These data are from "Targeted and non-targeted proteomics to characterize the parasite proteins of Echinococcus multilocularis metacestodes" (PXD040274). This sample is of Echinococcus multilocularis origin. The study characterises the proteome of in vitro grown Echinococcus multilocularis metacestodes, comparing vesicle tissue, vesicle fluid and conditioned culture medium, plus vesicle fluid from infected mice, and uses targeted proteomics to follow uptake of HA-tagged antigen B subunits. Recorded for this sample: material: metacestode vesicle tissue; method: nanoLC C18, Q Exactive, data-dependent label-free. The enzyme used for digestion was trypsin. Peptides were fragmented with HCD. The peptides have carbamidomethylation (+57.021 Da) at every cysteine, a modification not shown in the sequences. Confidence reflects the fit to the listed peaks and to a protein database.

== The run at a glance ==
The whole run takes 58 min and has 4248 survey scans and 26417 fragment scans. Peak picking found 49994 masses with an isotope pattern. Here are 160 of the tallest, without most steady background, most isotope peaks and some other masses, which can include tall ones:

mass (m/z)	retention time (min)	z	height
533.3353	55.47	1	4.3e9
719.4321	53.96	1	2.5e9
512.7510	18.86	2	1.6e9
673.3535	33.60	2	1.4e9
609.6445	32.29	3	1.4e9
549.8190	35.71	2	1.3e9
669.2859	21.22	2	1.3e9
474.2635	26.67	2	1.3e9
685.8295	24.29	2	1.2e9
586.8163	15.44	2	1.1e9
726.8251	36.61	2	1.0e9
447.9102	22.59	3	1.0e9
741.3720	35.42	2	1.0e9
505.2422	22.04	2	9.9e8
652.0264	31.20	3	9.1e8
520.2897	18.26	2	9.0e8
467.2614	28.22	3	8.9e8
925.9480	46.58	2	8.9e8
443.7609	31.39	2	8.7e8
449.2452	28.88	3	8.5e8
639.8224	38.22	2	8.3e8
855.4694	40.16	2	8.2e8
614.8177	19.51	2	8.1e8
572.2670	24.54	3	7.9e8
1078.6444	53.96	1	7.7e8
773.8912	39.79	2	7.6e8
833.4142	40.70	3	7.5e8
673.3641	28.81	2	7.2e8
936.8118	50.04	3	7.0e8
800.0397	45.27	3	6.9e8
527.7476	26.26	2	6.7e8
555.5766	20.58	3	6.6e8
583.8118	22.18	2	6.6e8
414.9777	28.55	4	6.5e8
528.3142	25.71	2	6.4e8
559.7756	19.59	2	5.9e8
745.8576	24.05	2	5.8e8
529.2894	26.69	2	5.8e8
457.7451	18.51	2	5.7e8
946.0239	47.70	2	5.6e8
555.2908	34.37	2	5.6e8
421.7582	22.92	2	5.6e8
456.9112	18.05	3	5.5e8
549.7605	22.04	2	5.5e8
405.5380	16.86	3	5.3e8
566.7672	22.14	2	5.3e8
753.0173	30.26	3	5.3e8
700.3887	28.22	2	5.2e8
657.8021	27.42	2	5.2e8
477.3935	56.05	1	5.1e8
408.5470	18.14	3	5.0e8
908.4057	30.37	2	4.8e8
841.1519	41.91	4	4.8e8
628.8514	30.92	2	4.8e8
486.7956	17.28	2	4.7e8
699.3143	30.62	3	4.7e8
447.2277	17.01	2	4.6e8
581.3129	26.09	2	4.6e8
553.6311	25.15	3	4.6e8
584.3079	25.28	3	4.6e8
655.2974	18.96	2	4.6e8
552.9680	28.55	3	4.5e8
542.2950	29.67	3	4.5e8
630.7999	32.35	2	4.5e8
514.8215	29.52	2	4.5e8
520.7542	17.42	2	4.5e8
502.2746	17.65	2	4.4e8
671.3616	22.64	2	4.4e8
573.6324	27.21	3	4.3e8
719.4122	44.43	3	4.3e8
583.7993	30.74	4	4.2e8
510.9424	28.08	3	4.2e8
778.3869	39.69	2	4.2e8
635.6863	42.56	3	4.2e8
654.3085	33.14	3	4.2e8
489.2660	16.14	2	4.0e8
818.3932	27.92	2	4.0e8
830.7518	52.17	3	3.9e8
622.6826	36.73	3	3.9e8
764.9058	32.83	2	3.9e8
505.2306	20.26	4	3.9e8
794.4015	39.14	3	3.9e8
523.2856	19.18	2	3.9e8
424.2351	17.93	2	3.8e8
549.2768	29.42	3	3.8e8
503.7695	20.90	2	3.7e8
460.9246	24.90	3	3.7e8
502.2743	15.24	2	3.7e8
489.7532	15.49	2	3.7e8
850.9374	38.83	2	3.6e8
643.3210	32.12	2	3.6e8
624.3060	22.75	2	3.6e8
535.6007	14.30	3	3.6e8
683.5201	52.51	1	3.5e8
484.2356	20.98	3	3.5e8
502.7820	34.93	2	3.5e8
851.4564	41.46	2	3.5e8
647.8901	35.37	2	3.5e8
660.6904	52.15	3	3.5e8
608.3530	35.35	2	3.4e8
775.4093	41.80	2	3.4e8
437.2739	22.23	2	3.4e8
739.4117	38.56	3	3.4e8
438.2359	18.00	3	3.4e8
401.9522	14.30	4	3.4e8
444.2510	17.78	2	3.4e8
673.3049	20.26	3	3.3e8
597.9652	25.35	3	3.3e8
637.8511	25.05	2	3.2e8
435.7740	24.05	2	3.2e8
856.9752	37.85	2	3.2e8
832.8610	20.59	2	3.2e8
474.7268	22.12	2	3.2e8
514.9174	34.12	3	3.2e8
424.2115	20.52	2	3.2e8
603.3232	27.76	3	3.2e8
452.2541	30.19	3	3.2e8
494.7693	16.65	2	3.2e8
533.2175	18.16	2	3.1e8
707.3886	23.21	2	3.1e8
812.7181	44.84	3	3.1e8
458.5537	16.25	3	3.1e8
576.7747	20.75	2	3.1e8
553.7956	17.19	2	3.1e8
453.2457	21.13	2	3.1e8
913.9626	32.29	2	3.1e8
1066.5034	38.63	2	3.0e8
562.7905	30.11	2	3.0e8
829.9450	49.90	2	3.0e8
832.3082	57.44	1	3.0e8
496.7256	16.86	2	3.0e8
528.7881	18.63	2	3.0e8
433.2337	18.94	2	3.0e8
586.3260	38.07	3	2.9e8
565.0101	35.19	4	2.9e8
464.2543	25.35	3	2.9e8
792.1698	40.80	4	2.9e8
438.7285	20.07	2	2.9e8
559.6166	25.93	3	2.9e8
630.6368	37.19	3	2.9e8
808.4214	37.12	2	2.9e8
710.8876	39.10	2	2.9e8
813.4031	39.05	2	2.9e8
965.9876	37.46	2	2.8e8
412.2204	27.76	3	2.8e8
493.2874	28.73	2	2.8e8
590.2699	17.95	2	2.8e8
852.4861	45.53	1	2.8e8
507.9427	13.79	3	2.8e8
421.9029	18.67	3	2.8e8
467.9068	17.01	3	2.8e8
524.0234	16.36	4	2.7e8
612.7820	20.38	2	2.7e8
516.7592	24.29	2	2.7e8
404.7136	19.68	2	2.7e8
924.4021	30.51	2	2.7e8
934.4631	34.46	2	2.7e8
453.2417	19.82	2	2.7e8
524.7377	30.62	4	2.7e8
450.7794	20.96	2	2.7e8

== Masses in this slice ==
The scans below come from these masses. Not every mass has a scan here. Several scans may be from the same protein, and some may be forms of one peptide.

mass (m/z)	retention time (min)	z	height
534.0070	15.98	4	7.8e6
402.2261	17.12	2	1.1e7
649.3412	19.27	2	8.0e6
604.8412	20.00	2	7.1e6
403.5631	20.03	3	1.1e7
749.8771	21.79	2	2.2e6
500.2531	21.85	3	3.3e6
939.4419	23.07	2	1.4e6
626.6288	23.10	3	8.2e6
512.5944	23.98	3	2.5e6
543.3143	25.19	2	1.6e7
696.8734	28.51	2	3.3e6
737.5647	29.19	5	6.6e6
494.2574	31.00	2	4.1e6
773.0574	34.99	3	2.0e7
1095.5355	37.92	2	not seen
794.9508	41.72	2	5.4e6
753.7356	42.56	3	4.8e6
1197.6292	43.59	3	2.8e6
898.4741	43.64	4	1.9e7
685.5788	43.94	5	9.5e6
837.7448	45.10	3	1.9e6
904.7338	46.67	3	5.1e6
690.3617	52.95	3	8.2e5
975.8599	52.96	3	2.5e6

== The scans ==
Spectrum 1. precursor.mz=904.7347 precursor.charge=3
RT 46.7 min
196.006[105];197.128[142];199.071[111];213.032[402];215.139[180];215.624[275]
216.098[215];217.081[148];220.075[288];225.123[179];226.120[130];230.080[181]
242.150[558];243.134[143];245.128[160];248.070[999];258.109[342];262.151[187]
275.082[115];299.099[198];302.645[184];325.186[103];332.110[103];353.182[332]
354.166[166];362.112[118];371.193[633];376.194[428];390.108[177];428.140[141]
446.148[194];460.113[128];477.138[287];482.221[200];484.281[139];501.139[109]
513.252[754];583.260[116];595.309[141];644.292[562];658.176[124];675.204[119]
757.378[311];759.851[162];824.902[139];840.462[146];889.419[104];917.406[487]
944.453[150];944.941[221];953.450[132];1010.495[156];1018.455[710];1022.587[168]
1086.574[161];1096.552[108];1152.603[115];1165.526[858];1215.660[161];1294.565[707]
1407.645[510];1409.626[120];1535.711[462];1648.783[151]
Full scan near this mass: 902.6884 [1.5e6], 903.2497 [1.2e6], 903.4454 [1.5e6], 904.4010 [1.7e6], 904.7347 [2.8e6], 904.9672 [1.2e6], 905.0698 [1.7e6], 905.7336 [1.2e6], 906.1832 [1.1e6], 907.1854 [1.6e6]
Proposed peptide: SCNDSEIQEIQLEFTCLMHNSR at M+1
Confidence: near certain, 99%
Source protein: Expressed conserved protein (EmuJ_000104200, A0A087VYK5)
Interpreted peaks: 199.071 = int(SE-H2O) | 215.139 = int(EI-CO) | 217.081 = int(SE) | 220.075 = a2 | 225.123 = int(EI-H2O) | 242.150 = int(IQ) | 243.134 = int(EI) | 245.128 = y2-NH3 | 248.070 = b2 | 258.109 = int(QE) | 262.151 = y2 | 275.082 = int(CN) | 332.110 = int(DSE) | 353.182 = int(EIQ-H2O) | 362.112 = b3 | 371.193 = int(EIQ) | 376.194 = y3 | 390.108 = int(CND) | 446.148 = int(NDSE) | 460.113 = b4-NH3 | 477.138 = b4 | 513.252 = y4 | 583.260 = y9^2 | 644.292 = y5 | 675.204 = b6-H2O | 757.378 = y6 | 759.851 = y12-NH3^2 | 824.902 = y13^2 | 889.419 = y14^2 | 917.406 = y7 | 944.453 = y15-H2O^2 | 944.941 = y15-NH3^2 | 953.450 = y15^2 | 1018.455 = y8 | 1165.526 = y9 | 1294.565 = y10 | 1407.645 = y11 | 1535.711 = y12 | 1648.783 = y13

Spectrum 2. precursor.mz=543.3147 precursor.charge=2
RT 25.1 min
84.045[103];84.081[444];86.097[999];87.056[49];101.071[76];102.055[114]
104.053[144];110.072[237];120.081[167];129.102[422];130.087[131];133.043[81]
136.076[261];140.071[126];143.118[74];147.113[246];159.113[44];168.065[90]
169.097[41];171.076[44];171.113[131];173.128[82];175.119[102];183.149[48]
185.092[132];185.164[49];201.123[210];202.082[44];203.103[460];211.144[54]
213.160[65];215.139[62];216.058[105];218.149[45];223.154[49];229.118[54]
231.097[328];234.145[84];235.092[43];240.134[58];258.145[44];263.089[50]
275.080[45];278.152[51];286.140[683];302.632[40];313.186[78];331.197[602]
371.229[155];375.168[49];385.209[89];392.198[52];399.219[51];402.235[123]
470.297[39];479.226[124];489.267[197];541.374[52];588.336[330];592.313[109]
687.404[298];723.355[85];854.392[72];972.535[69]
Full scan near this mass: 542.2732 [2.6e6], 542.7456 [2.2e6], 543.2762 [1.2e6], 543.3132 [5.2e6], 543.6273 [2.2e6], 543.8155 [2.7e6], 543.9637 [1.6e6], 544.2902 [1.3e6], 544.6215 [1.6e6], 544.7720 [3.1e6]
Proposed peptide: LGDIVVSAPSK
Confidence: near certain, 99%
Source protein: Expressed conserved protein (EmuJ_000104200, A0A087VYK5)
Interpreted peaks: 84.081 = K-NH3 immonium | 86.097 = L/I immonium | 129.102 = y1-H2O | 130.087 = y1-NH3 | 143.118 = a2 | 147.113 = y1 | 169.097 = int(AP) | 171.113 = b2 | 185.092 = int(PS) | 185.164 = int(IV-CO) | 201.123 = int(DI-CO) | 213.160 = int(IV) | 229.118 = int(DI) | 234.145 = y2 | 258.145 = a3 | 286.140 = b3 | 313.186 = y3-H2O | 331.197 = y3 | 385.209 = y4-NH3 | 402.235 = y4 | 489.267 = y5 | 588.336 = y6 | 687.404 = y7 | 972.535 = y10

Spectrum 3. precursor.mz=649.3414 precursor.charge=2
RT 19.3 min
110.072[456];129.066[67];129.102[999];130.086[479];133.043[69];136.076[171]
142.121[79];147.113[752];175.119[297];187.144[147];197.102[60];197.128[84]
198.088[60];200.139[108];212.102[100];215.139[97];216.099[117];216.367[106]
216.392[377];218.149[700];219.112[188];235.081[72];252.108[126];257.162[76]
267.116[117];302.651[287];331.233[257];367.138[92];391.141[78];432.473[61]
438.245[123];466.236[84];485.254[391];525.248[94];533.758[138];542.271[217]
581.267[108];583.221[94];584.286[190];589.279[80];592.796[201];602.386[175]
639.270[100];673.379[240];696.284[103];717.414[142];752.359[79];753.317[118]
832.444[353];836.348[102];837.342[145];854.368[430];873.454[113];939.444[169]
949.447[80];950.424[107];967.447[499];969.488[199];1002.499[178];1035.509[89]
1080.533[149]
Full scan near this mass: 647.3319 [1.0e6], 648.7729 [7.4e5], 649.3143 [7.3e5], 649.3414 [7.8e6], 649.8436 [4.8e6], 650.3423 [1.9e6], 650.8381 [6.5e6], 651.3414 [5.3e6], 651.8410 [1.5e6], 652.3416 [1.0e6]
Proposed peptide: LTNHDDTGLLAK
Confidence: near certain, 99%
Source protein: Expressed conserved protein (EmuJ_000104200, A0A087VYK5)
Interpreted peaks: 110.072 = H immonium | 129.102 = y1-H2O | 130.086 = y1-NH3 | 147.113 = y1 | 187.144 = a2 | 197.128 = b2-H2O | 198.088 = int(TN-H2O) | 200.139 = y2-H2O | 215.139 = b2 | 216.099 = int(TN) | 218.149 = y2 | 252.108 = int(NH) | 331.233 = y3 | 367.138 = int(NHD) | 438.245 = a4 | 466.236 = b4 | 485.254 = y9^2 | 533.758 = y10-NH3^2 | 542.271 = y10^2 | 581.267 = b5 | 584.286 = y11-NH3^2 | 592.796 = y11^2 | 602.386 = y6 | 696.284 = b6 | 717.414 = y7 | 832.444 = y8 | 836.348 = b8-H2O | 837.342 = b8-NH3 | 854.368 = b8 | 949.447 = b9-H2O | 950.424 = b9-NH3 | 967.447 = b9 | 969.488 = y9 | 1080.533 = b10

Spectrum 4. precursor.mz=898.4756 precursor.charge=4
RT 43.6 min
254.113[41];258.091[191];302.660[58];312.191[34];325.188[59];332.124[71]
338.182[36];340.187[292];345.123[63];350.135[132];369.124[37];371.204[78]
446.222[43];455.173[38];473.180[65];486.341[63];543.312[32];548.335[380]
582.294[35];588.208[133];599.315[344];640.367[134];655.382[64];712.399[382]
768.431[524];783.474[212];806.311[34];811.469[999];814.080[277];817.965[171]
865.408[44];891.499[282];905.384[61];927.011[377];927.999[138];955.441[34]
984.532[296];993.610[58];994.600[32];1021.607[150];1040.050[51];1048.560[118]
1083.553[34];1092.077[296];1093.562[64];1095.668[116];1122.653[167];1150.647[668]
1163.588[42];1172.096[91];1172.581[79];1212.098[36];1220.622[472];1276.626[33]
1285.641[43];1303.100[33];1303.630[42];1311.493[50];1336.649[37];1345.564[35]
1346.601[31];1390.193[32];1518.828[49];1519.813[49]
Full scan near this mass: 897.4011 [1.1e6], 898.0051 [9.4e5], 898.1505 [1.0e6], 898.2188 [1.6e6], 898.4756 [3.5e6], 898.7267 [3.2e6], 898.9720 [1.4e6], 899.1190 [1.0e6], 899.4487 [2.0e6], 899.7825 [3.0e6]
Proposed peptide: RVDLDIVPLEPCSQDAFVPEVDQRPVELVVR at M+1
Confidence: near certain, 99%
Source protein: Expressed conserved protein (EmuJ_000104200, A0A087VYK5)
Interpreted peaks: 258.091 = int(PC) | 340.187 = int(PLE) | 345.123 = int(PCS) | 371.204 = b3 | 473.180 = int(PCSQ) | 486.341 = y4 | 548.335 = y9^2 | 582.294 = b5-NH3 | 588.208 = int(PCSQD) | 599.315 = b5 | 655.382 = y11^2 | 712.399 = b6 | 768.431 = y13^2 | 783.474 = a7 | 811.469 = b7 | 814.080 = y21^3 | 817.965 = y14^2 | 891.499 = y15^2 | 927.011 = y16^2 | 984.532 = y17^2 | 993.610 = a9 | 1021.607 = b9 | 1040.050 = y18-NH3^2 | 1048.560 = y18^2 | 1092.077 = y19^2 | 1095.668 = y9 | 1122.653 = a10 | 1150.647 = b10 | 1163.588 = y20-NH3^2 | 1172.096 = y20^2 | 1212.098 = y21-NH3^2 | 1220.622 = y21^2 | 1276.626 = y22-NH3^2 | 1303.630 = b23-NH3^2 | 1390.193 = b24^2 | 1518.828 = y13-NH3

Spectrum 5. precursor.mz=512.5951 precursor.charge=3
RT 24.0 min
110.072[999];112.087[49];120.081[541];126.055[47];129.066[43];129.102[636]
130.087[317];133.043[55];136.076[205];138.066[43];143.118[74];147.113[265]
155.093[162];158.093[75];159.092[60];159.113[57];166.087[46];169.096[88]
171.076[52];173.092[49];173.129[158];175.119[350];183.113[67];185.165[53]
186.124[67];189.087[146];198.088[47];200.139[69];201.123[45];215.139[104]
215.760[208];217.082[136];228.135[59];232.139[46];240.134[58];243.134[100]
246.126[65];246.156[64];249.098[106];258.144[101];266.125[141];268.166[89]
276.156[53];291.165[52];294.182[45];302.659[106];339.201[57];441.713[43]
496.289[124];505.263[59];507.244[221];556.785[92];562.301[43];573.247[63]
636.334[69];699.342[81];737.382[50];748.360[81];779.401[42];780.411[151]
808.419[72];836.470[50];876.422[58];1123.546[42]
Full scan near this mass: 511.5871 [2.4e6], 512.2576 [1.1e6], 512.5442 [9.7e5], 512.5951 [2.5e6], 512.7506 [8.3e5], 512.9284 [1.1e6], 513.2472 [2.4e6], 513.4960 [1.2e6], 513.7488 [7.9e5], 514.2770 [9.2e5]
Proposed peptide: HQVYDRVDVFEK at M+1
Confidence: very likely, 90%
Source protein: Transglutaminase (EmuJ_000765300, A0A068Y9Z3)
Interpreted peaks: 110.072 = H immonium | 112.087 = R-NH3 immonium | 120.081 = F immonium | 129.102 = y1-H2O | 130.087 = y1-NH3 | 136.076 = Y immonium | 147.113 = y1 | 249.098 = b2-NH3 | 258.144 = y2-H2O | 266.125 = b2 | 276.156 = y2 | 505.263 = y4-NH3 | 507.244 = b8^2

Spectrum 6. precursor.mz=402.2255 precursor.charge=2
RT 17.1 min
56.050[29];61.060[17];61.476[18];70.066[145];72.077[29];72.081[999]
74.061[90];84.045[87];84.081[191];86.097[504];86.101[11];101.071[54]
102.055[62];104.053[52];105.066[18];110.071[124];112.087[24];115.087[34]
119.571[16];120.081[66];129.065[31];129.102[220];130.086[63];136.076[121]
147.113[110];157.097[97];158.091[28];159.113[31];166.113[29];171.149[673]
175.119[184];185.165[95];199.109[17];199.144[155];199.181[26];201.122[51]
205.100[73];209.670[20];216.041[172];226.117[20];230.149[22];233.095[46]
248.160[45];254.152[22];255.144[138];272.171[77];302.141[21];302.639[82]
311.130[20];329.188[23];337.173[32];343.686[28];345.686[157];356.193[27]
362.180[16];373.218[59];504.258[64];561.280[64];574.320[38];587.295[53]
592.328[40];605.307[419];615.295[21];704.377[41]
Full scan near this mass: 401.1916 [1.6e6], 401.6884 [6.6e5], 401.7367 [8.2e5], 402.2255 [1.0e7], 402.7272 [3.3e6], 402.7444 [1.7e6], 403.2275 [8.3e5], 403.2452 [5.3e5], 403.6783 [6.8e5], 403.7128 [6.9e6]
Proposed peptide: VVTMTPR
Confidence: near certain, 99%
Source protein: Expressed conserved protein (EmuJ_000104200, A0A087VYK5)
Interpreted peaks: 70.066 = P immonium | 72.081 = V immonium | 74.061 = T immonium | 104.053 = M immonium | 112.087 = R-NH3 immonium | 158.091 = y1-NH3 | 171.149 = a2 | 175.119 = y1 | 199.109 = int(TP) | 199.144 = b2 | 201.122 = int(VT) | 205.100 = int(TM-CO) | 233.095 = int(TM) | 255.144 = y2-NH3 | 272.171 = y2 | 343.686 = y6-H2O^2 | 356.193 = y3-NH3 | 373.218 = y3 | 504.258 = y4 | 587.295 = y5-H2O | 605.307 = y5 | 704.377 = y6

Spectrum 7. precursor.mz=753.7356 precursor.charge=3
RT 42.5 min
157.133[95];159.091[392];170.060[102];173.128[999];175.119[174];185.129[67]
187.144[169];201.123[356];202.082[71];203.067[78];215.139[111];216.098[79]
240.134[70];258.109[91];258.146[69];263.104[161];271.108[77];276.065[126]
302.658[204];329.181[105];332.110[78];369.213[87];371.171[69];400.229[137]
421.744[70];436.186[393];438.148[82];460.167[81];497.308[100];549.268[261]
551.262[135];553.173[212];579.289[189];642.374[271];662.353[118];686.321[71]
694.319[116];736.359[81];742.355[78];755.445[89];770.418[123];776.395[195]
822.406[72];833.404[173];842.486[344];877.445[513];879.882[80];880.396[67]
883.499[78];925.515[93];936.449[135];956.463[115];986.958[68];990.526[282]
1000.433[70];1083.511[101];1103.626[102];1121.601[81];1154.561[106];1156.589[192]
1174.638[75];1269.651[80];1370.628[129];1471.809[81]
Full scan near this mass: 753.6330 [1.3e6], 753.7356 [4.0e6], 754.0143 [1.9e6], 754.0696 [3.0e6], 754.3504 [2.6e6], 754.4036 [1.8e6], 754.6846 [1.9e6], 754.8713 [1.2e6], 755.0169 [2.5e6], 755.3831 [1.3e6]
Proposed peptide: SISDEQKPTVAIITNLLCEK
Confidence: near certain, 99%
Source protein: Expressed conserved protein (EmuJ_000104200, A0A087VYK5)
Interpreted peaks: 173.128 = a2 | 201.123 = b2 | 258.146 = y2-H2O | 329.181 = int(ITN) | 332.110 = int(SDE) | 369.213 = int(PTVA) | 436.186 = y3 | 460.167 = int(SDEQ) | 549.268 = y4 | 662.353 = y5 | 776.395 = y6 | 877.445 = y7 | 990.526 = y8 | 1103.626 = y9 | 1156.589 = b11 | 1174.638 = y10 | 1269.651 = b12 | 1471.809 = y13

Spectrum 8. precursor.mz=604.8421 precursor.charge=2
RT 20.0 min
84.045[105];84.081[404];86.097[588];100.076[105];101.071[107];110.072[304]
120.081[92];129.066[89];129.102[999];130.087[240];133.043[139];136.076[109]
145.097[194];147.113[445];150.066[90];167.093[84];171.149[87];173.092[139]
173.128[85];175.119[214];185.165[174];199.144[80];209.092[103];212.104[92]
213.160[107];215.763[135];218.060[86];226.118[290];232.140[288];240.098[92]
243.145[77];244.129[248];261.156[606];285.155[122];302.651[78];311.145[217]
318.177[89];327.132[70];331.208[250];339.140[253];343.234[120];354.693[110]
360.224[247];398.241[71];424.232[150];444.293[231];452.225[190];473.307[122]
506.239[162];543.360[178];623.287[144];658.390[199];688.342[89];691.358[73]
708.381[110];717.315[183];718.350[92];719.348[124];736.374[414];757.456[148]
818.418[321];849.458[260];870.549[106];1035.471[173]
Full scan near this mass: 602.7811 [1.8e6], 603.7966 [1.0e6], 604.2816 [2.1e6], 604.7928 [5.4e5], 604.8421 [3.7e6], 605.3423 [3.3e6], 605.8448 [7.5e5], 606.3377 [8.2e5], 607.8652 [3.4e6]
Proposed peptide: GSGHLNGIIVNK
Confidence: near certain, 99%
Source protein: Expressed conserved protein (EmuJ_000104200, A0A087VYK5)
Interpreted peaks: 84.081 = K-NH3 immonium | 86.097 = L/I immonium | 110.072 = H immonium | 129.102 = y1-H2O | 130.087 = y1-NH3 | 147.113 = y1 | 243.145 = y2-H2O | 244.129 = y2-NH3 | 261.156 = y2 | 285.155 = int(LNG) | 311.145 = a4 | 339.140 = b4 | 360.224 = y3 | 398.241 = int(LNGI) | 424.232 = a5 | 452.225 = b5 | 473.307 = y4 | 623.287 = b7 | 708.381 = a8 | 719.348 = b8-NH3 | 736.374 = b8 | 757.456 = y7 | 849.458 = b9 | 870.549 = y8

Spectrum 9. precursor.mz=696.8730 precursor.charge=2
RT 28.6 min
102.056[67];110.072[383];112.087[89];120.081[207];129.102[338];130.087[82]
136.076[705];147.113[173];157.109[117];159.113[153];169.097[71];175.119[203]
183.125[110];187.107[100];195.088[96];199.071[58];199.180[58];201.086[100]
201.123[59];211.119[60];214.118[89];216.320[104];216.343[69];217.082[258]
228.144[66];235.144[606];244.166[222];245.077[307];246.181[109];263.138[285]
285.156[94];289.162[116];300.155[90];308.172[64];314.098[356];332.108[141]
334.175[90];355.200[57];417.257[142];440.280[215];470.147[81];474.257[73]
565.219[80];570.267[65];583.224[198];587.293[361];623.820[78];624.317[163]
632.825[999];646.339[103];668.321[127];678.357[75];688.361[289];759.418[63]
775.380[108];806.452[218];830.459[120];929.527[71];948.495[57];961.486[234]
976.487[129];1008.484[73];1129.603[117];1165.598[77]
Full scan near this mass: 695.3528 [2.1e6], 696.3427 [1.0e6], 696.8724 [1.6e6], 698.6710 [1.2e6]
Proposed peptide: YVAEVATAITEPK at M+1
Confidence: near certain, 99%
Source protein: Regulator of nonsense transcripts 2 (EmuJ_000898200, A0A068YG68)
Interpreted peaks: 102.056 = E immonium | 129.102 = y1-H2O | 130.087 = y1-NH3 | 136.076 = Y immonium | 147.113 = y1 | 235.144 = a2 | 244.166 = y2 | 263.138 = b2 | 300.155 = int(VAE) | 334.175 = b3 | 355.200 = y3-H2O | 474.257 = y4 | 759.418 = y7 | 830.459 = y8 | 929.527 = y9 | 1129.603 = y11

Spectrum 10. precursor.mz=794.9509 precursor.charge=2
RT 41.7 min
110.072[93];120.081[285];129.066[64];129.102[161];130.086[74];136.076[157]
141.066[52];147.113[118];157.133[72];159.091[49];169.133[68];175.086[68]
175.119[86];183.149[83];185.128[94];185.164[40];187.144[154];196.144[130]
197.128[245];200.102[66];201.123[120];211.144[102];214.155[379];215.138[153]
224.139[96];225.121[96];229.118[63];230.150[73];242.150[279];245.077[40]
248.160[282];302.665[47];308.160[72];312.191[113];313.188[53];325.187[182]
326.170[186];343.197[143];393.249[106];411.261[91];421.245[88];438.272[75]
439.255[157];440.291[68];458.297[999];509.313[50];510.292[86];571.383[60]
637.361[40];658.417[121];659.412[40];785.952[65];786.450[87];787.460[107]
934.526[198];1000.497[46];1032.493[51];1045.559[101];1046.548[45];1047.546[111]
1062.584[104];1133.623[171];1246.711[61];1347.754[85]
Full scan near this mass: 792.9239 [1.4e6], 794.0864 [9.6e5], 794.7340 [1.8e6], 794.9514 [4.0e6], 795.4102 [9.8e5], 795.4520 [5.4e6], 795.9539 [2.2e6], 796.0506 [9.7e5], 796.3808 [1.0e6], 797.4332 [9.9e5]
Proposed peptide: QLTLAQFESLPLTK
Confidence: near certain, 99%
Source protein: Transglutaminase (EmuJ_000765300, A0A068Y9Z3)
Interpreted peaks: 120.081 = F immonium | 129.102 = y1-H2O | 130.086 = y1-NH3 | 147.113 = y1 | 157.133 = int(LA-CO) | 183.149 = int(LP-CO) | 185.128 = int(LA) | 187.144 = int(LT-CO) | 197.128 = int(LT-H2O) | 200.102 = int(AQ) | 201.123 = int(SL) | 211.144 = int(LP) | 214.155 = a2 | 215.138 = int(LT) | 224.139 = b2-H2O | 225.121 = b2-NH3 | 230.150 = y2-H2O | 242.150 = b2 | 248.160 = y2 | 312.191 = int(PLT) | 313.188 = int(LAQ) | 325.187 = b3-H2O | 326.170 = b3-NH3 | 343.197 = b3 | 411.261 = int(SLPL) | 438.272 = b4-H2O | 439.255 = b4-NH3 | 440.291 = y4-H2O | 458.297 = y4 | 509.313 = b5-H2O | 510.292 = b5-NH3 | 571.383 = y5 | 637.361 = b6-H2O | 658.417 = y6 | 785.952 = parent-H2O^2 | 786.450 = parent-H2O^2 isotope | 787.460 = y7 | 934.526 = y8 | 1045.559 = y9-NH3 | 1062.584 = y9 | 1133.623 = y10 | 1246.711 = y11 | 1347.754 = y12

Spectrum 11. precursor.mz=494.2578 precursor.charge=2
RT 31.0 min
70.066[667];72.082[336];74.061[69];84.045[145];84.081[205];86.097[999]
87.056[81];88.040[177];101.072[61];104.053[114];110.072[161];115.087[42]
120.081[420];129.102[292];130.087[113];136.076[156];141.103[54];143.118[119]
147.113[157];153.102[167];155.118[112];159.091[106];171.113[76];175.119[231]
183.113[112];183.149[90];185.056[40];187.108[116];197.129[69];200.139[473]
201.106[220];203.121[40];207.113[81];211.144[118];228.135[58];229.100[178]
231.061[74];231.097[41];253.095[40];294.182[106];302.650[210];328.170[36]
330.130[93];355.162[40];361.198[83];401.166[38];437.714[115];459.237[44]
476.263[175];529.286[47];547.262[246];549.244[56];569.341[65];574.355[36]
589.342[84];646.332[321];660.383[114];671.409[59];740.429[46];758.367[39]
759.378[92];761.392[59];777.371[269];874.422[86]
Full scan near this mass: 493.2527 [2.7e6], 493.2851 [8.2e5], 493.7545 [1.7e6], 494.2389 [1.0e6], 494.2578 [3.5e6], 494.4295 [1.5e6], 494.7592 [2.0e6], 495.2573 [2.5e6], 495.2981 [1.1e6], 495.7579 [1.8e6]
Proposed peptide: LPMVGWER
Confidence: near certain, 99%
Source protein: Expressed conserved protein (EmuJ_000104200, A0A087VYK5)
Interpreted peaks: 70.066 = P immonium | 72.082 = V immonium | 84.045 = E-H2O immonium | 86.097 = L/I immonium | 104.053 = M immonium | 159.091 = W immonium | 175.119 = y1 | 183.149 = a2 | 211.144 = b2 | 328.170 = int(PMV) | 437.714 = y7^2 | 547.262 = y4 | 646.332 = y5 | 777.371 = y6 | 874.422 = y7

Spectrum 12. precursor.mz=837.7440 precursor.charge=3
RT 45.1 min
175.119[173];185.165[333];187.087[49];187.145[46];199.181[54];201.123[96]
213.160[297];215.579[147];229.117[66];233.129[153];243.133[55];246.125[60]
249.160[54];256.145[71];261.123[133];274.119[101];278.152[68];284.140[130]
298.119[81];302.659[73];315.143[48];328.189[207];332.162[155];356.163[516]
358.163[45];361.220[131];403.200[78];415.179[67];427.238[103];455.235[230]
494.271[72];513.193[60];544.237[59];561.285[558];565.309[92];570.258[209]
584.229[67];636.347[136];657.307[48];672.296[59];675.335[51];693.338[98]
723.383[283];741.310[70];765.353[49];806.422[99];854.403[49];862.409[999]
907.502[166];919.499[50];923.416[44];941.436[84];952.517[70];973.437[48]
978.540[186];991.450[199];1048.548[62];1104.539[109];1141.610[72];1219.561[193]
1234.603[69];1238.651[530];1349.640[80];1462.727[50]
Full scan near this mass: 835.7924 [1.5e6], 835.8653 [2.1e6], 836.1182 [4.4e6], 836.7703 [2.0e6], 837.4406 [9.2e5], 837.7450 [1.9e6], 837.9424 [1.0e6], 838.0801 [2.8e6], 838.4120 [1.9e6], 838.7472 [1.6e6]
Proposed peptide: QGTDAGAASISWQPYAALSAAAFTR
Confidence: very likely, 90%
Source protein: Expressed conserved protein (EmuJ_000104200, A0A087VYK5)
Interpreted peaks: 175.119 = y1 | 332.162 = int(PYA) | 403.200 = int(PYAA) | 494.271 = y4 | 513.193 = b6-NH3 | 565.309 = y5 | 584.229 = b7-NH3 | 636.347 = y6 | 672.296 = b8 | 723.383 = y7 | 741.310 = b9-H2O | 854.403 = b10-H2O | 907.502 = y9 | 941.436 = b11-H2O | 978.540 = y10 | 1104.539 = y22-NH3^2 | 1141.610 = y11 | 1238.651 = y12

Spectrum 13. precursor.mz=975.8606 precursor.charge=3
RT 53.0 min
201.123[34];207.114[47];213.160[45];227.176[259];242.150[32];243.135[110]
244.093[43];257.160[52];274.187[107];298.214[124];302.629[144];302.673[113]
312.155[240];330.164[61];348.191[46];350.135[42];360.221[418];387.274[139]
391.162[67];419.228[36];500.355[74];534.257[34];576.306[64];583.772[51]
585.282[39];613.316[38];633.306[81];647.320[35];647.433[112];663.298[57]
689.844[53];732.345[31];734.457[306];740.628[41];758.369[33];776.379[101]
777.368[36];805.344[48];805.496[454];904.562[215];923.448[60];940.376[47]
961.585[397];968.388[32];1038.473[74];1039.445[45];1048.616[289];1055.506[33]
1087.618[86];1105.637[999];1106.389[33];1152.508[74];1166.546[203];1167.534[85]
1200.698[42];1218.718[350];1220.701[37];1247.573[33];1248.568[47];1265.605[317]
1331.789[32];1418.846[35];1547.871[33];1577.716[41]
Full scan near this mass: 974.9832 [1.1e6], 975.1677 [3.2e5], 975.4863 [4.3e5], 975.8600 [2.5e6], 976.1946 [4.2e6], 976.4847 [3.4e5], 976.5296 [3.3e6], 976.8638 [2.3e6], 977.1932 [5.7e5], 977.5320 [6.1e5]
Proposed peptide: LLAYDAEFDQVLESLLGSGVASFLIVR
Confidence: near certain, 99%
Source protein: Expressed conserved protein (EmuJ_000104200, A0A087VYK5)
Interpreted peaks: 201.123 = int(SL) | 213.160 = int(VL) | 227.176 = b2 | 243.135 = int(LE) | 244.093 = int(DQ) | 257.160 = y2-NH3 | 274.187 = y2 | 298.214 = b3 | 312.155 = int(LES-H2O) | 330.164 = int(LES) | 348.191 = int(LAY) | 350.135 = int(AYD) | 387.274 = y3 | 391.162 = int(FDQ) | 419.228 = int(ASFL) | 500.355 = y4 | 576.306 = b5 | 647.433 = y5 | 734.457 = y6 | 758.369 = b7-H2O | 776.379 = b7 | 805.496 = y7 | 904.562 = y8 | 923.448 = b8 | 961.585 = y9 | 1038.473 = b9 | 1048.616 = y10 | 1087.618 = y11-H2O | 1105.637 = y11 | 1166.546 = b10 | 1200.698 = y12-H2O | 1218.718 = y12 | 1248.568 = b11-NH3 | 1265.605 = b11 | 1331.789 = y13 | 1418.846 = y14 | 1547.871 = y15 | 1577.716 = b14-NH3

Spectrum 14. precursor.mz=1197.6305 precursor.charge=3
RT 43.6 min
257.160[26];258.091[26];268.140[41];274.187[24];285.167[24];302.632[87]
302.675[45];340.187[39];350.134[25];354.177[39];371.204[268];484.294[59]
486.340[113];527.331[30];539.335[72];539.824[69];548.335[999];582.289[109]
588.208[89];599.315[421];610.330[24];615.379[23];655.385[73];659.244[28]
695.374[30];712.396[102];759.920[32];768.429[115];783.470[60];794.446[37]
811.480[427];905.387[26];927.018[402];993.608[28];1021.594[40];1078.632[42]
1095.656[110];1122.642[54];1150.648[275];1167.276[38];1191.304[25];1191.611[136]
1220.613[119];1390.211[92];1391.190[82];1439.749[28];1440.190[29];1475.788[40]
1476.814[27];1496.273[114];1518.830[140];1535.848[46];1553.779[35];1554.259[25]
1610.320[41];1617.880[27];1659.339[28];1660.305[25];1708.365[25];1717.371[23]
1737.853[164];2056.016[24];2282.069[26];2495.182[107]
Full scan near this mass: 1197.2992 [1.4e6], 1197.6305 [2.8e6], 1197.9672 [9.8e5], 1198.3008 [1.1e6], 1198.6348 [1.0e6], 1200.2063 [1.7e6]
Proposed peptide: RVDLDIVPLEPCSQDAFVPEVDQRPVELVVR at M+1
Confidence: near certain, 99%
Source protein: Expressed conserved protein (EmuJ_000104200, A0A087VYK5)
Interpreted peaks: 257.160 = y2-NH3 | 258.091 = int(PC) | 274.187 = y2 | 285.167 = int(QR) | 340.187 = int(PLE) | 354.177 = b3-NH3 | 371.204 = b3 | 484.294 = b4 | 486.340 = y4 | 539.335 = y9-H2O^2 | 539.824 = y9-NH3^2 | 548.335 = y9^2 | 582.289 = b5-NH3 | 588.208 = int(PCSQD) | 599.315 = b5 | 615.379 = y5 | 655.385 = y11^2 | 659.244 = int(PCSQDA) | 695.374 = b6-NH3 | 712.396 = b6 | 759.920 = y13-NH3^2 | 768.429 = y13^2 | 783.470 = a7 | 794.446 = b7-NH3 | 811.480 = b7 | 927.018 = y16^2 | 993.608 = a9 | 1021.594 = b9 | 1078.632 = y9-NH3 | 1095.656 = y9 | 1150.648 = b10 | 1191.304 = parent-H2O^3 | 1191.611 = parent-NH3^3 | 1220.613 = y21^2 | 1390.211 = b24^2 | 1439.749 = y25^2 | 1496.273 = y26^2 | 1518.830 = y13-NH3 | 1535.848 = y13 | 1553.779 = y27^2 | 1610.320 = y28^2 | 1617.880 = y14-NH3 | 1659.339 = y29-NH3^2 | 1708.365 = b30^2 | 1717.371 = y30^2 | 1737.853 = b15 | 2495.182 = b22

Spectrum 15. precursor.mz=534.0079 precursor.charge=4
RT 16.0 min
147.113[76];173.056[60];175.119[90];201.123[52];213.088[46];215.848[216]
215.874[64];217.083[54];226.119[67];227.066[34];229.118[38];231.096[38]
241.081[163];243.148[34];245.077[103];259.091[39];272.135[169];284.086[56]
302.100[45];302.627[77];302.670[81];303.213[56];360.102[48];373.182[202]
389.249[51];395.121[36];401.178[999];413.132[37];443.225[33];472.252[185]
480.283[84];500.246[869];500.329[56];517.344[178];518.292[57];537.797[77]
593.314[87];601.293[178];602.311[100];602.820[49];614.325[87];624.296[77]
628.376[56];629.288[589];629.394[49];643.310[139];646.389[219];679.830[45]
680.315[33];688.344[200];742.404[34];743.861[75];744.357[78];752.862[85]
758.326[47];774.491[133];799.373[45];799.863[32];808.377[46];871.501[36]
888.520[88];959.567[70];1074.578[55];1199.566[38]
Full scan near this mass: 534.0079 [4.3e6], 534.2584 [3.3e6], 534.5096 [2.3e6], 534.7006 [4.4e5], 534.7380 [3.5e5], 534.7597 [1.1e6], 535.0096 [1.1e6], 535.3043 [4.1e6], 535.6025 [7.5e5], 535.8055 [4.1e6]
Proposed peptide: unidentified

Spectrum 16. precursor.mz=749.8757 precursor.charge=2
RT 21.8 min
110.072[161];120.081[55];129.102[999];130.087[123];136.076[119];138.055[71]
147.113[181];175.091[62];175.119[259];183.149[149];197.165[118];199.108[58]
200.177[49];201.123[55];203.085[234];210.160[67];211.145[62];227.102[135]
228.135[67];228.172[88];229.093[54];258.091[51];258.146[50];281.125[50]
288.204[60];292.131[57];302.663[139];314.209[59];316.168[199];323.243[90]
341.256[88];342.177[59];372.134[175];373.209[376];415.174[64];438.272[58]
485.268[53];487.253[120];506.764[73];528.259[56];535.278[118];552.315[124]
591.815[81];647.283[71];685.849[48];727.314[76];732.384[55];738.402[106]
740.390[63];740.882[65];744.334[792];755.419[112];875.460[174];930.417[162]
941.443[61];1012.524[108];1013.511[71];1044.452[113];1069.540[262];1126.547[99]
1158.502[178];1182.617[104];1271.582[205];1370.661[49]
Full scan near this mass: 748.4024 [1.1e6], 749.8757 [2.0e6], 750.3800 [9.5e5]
Proposed peptide: KVLSDYMSEIGEK
Confidence: very likely, 90%
Source protein: Regulator of nonsense transcripts 2 (EmuJ_000898200, A0A068YG68)
Interpreted peaks: 129.102 = y1-H2O | 130.087 = y1-NH3 | 136.076 = Y immonium | 147.113 = y1 | 200.177 = a2 | 210.160 = b2-H2O | 211.145 = b2-NH3 | 228.172 = b2 | 258.146 = y2-H2O | 323.243 = b3-H2O | 341.256 = b3 | 740.882 = parent-H2O^2 | 1158.502 = y10 | 1271.582 = y11 | 1370.661 = y12

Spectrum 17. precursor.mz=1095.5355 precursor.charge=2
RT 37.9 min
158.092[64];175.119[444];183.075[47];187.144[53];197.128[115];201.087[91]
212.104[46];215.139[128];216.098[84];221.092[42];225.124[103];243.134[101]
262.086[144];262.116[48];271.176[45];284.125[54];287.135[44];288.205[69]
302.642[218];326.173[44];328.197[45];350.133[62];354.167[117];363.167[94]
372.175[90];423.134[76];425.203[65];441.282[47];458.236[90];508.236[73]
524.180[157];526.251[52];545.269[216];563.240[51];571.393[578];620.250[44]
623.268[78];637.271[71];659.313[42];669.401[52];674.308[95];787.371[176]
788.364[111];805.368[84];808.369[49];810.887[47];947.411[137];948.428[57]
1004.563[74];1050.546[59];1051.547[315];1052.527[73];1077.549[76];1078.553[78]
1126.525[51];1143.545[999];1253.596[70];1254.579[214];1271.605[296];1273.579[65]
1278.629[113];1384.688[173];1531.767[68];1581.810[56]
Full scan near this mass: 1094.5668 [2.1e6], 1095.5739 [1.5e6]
Proposed peptide: ELEATNFIQPVCIESGPER at M+1
Confidence: near certain, 99%
Source protein: Expressed conserved protein (EmuJ_000104200, A0A087VYK5)
Interpreted peaks: 158.092 = y1-NH3 | 175.119 = y1 | 183.075 = int(EA-H2O) | 197.128 = int(PV) | 201.087 = int(EA) | 215.139 = a2 | 216.098 = int(TN) | 225.124 = b2-H2O | 243.134 = b2 | 284.125 = int(GPE) | 287.135 = y2-NH3 | 354.167 = b3-H2O | 363.167 = int(TNF) | 372.175 = b3 | 425.203 = b4-H2O | 458.236 = y4 | 526.251 = b5-H2O | 545.269 = y5 | 674.308 = y6 | 787.371 = b7-H2O | 805.368 = b7 | 947.411 = y8 | 1126.525 = b10-NH3 | 1253.596 = y11-H2O | 1254.579 = y11-NH3 | 1271.605 = y11 | 1384.688 = y12 | 1531.767 = y13

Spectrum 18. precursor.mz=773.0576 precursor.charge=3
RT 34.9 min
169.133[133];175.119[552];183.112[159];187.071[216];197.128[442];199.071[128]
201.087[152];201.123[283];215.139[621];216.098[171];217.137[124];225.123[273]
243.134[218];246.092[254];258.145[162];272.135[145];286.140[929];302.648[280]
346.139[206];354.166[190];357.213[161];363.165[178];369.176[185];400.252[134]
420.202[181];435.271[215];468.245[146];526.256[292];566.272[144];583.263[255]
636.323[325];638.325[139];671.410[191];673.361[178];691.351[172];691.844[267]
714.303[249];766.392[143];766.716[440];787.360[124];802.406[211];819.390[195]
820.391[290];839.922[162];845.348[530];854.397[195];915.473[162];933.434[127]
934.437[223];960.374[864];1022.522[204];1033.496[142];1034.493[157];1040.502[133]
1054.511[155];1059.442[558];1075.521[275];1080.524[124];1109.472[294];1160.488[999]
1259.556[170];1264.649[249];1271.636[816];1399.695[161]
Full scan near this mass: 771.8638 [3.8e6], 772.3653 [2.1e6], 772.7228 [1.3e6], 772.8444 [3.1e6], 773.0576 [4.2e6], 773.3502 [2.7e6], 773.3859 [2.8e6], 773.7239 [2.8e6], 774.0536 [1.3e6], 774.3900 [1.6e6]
Proposed peptide: ELEATNFIQPVCIESGPERK
Confidence: very likely, 90%
Source protein: Expressed conserved protein (EmuJ_000104200, A0A087VYK5)
Interpreted peaks: 215.139 = a2 | 225.123 = b2-H2O | 243.134 = b2 | 354.166 = b3-H2O | 363.165 = int(TNF) | 636.323 = y11^2 | 673.361 = y6 | 691.351 = y12-H2O^2 | 691.844 = y12-NH3^2 | 787.360 = b7-H2O | 802.406 = y7 | 1075.521 = y9 | 1271.636 = y11 | 1399.695 = y12
Probable co-eluting peptide: VGEVTVDMMYGGMR (2+, m/z 772.84): 175.119 = y1 | 286.140 = b3 | 420.202 = y4 | 583.263 = y5 | 714.303 = y6 | 845.348 = y7 | 960.374 = y8 | 1059.442 = y9 | 1160.488 = y10 | 1259.556 = y11

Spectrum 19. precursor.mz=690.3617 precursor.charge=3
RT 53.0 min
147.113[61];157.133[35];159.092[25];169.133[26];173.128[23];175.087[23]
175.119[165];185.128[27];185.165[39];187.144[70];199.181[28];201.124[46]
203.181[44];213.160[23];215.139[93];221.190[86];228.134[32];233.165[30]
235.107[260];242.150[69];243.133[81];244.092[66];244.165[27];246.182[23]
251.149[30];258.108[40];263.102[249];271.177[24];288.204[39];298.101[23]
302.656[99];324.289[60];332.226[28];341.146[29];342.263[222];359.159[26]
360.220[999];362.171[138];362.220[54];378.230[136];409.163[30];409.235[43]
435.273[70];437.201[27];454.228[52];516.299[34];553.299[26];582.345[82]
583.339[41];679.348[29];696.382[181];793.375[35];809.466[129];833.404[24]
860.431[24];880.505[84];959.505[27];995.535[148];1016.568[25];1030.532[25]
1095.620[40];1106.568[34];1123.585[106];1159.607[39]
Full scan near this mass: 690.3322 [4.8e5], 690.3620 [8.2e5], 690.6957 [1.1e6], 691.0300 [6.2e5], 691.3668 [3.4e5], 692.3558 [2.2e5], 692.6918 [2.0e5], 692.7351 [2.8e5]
Proposed peptide: DFVLQETIQDALNFFIR
Confidence: near certain, 99%
Source protein: Transglutaminase (EmuJ_000765300, A0A068Y9Z3)
Interpreted peaks: 175.119 = y1 | 235.107 = a2 | 263.102 = b2 | 271.177 = y2-NH3 | 288.204 = y2 | 341.146 = int(QET-H2O) | 359.159 = int(QET) | 362.171 = b3 | 435.273 = y3 | 553.299 = y9-H2O^2 | 582.345 = y4 | 679.348 = y5-NH3 | 696.382 = y5 | 809.466 = y6 | 833.404 = b7 | 880.505 = y7 | 995.535 = y8 | 1106.568 = y9-NH3 | 1123.585 = y9

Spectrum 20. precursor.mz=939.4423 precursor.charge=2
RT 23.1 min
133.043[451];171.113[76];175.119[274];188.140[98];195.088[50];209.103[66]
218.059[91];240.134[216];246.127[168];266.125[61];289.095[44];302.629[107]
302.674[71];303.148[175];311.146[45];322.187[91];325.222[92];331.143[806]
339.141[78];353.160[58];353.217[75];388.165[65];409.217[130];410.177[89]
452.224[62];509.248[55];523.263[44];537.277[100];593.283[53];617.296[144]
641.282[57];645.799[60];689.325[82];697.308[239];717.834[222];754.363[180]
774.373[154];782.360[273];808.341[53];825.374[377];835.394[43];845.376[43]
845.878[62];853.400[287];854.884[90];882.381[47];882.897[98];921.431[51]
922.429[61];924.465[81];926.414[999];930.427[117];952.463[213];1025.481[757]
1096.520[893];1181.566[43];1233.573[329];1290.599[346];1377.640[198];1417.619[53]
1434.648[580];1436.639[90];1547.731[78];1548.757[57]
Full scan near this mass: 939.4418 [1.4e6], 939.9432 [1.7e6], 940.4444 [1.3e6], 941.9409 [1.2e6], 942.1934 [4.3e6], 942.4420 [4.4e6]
Proposed peptide: LGCIGSGHAVTQCQSFR
Confidence: near certain, 99%
Source protein: Expressed conserved protein (EmuJ_000104200, A0A087VYK5)
Interpreted peaks: 133.043 = C(cam) immonium | 171.113 = b2 | 175.119 = y1 | 195.088 = int(GH) | 209.103 = int(HA) | 218.059 = int(GC) | 266.125 = int(GHA) | 289.095 = int(QC) | 303.148 = a3 | 322.187 = y2 | 331.143 = b3 | 339.141 = int(GSGH) | 388.165 = int(GCIG) | 409.217 = y3 | 537.277 = y4 | 617.296 = y10^2 | 645.799 = y11^2 | 689.325 = y12^2 | 697.308 = y5 | 717.834 = y13^2 | 754.363 = a8 | 774.373 = y14^2 | 782.360 = b8 | 808.341 = y6-NH3 | 825.374 = y6 | 835.394 = b9-H2O | 845.376 = y15-H2O^2 | 845.878 = y15-NH3^2 | 853.400 = b9 | 882.897 = y16^2 | 924.465 = a10 | 926.414 = y7 | 930.427 = parent-H2O^2 | 952.463 = b10 | 1025.481 = y8 | 1096.520 = y9 | 1181.566 = b12 | 1233.573 = y10 | 1290.599 = y11 | 1377.640 = y12 | 1417.619 = y13-NH3 | 1434.648 = y13 | 1547.731 = y14

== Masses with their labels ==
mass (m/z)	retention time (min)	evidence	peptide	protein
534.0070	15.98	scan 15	unassigned	-
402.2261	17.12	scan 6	VVTMTPR	Expressed conserved protein (A0A087VYK5)
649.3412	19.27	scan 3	LTNHDDTGLLAK	Expressed conserved protein (A0A087VYK5)
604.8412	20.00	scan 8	GSGHLNGIIVNK	Expressed conserved protein (A0A087VYK5)
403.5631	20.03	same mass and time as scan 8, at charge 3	GSGHLNGIIVNK	Expressed conserved protein (A0A087VYK5)
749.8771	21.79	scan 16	KVLSDYMSEIGEK	Regulator of nonsense transcripts 2 (A0A068YG68)
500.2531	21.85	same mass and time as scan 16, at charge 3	KVLSDYMSEIGEK	Regulator of nonsense transcripts 2 (A0A068YG68)
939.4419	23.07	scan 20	LGCIGSGHAVTQCQSFR	Expressed conserved protein (A0A087VYK5)
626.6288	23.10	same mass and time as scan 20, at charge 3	LGCIGSGHAVTQCQSFR	Expressed conserved protein (A0A087VYK5)
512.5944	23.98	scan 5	HQVYDRVDVFEK at M+1	Transglutaminase (A0A068Y9Z3)
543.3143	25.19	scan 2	LGDIVVSAPSK	Expressed conserved protein (A0A087VYK5)
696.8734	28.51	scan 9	YVAEVATAITEPK at M+1	Regulator of nonsense transcripts 2 (A0A068YG68)
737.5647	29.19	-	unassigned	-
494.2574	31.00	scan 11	LPMVGWER	Expressed conserved protein (A0A087VYK5)
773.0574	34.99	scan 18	ELEATNFIQPVCIESGPERK	Expressed conserved protein (A0A087VYK5)
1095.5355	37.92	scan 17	ELEATNFIQPVCIESGPER at M+1	Expressed conserved protein (A0A087VYK5)
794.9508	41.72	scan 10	QLTLAQFESLPLTK	Transglutaminase (A0A068Y9Z3)
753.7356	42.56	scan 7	SISDEQKPTVAIITNLLCEK	Expressed conserved protein (A0A087VYK5)
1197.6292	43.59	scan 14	RVDLDIVPLEPCSQDAFVPEVDQRPVELVVR at M+1	Expressed conserved protein (A0A087VYK5)
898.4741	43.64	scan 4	RVDLDIVPLEPCSQDAFVPEVDQRPVELVVR at M+1	Expressed conserved protein (A0A087VYK5)
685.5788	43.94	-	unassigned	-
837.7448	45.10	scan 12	QGTDAGAASISWQPYAALSAAAFTR	Expressed conserved protein (A0A087VYK5)
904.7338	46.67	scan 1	SCNDSEIQEIQLEFTCLMHNSR at M+1	Expressed conserved protein (A0A087VYK5)
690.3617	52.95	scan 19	DFVLQETIQDALNFFIR	Transglutaminase (A0A068Y9Z3)
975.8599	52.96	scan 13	LLAYDAEFDQVLESLLGSGVASFLIVR	Expressed conserved protein (A0A087VYK5)

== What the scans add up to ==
- Scans 1, 2, 3, 4, 6, 7, 8, 11, 12, 13, 14, 17, 18 and 20: 13 peptides of Expressed conserved protein (EmuJ_000104200, A0A087VYK5). These scans cover residues 5-11, 36-47, 52-73, 139-169, 192-203, 207-226, 250-269, 309-316, 360-370, 497-513, 522-548 and 558-582 of its 599 residues.
- Scans 5, 10 and 19: 3 peptides of Transglutaminase (EmuJ_000765300, A0A068Y9Z3). These scans cover residues 29-40, 220-233 and 312-328 of its 732 residues.
- Scans 9 and 16: 2 peptides of Regulator of nonsense transcripts 2 (EmuJ_000898200, A0A068YG68). These scans cover residues 20-32 and 96-108 of its 1347 residues.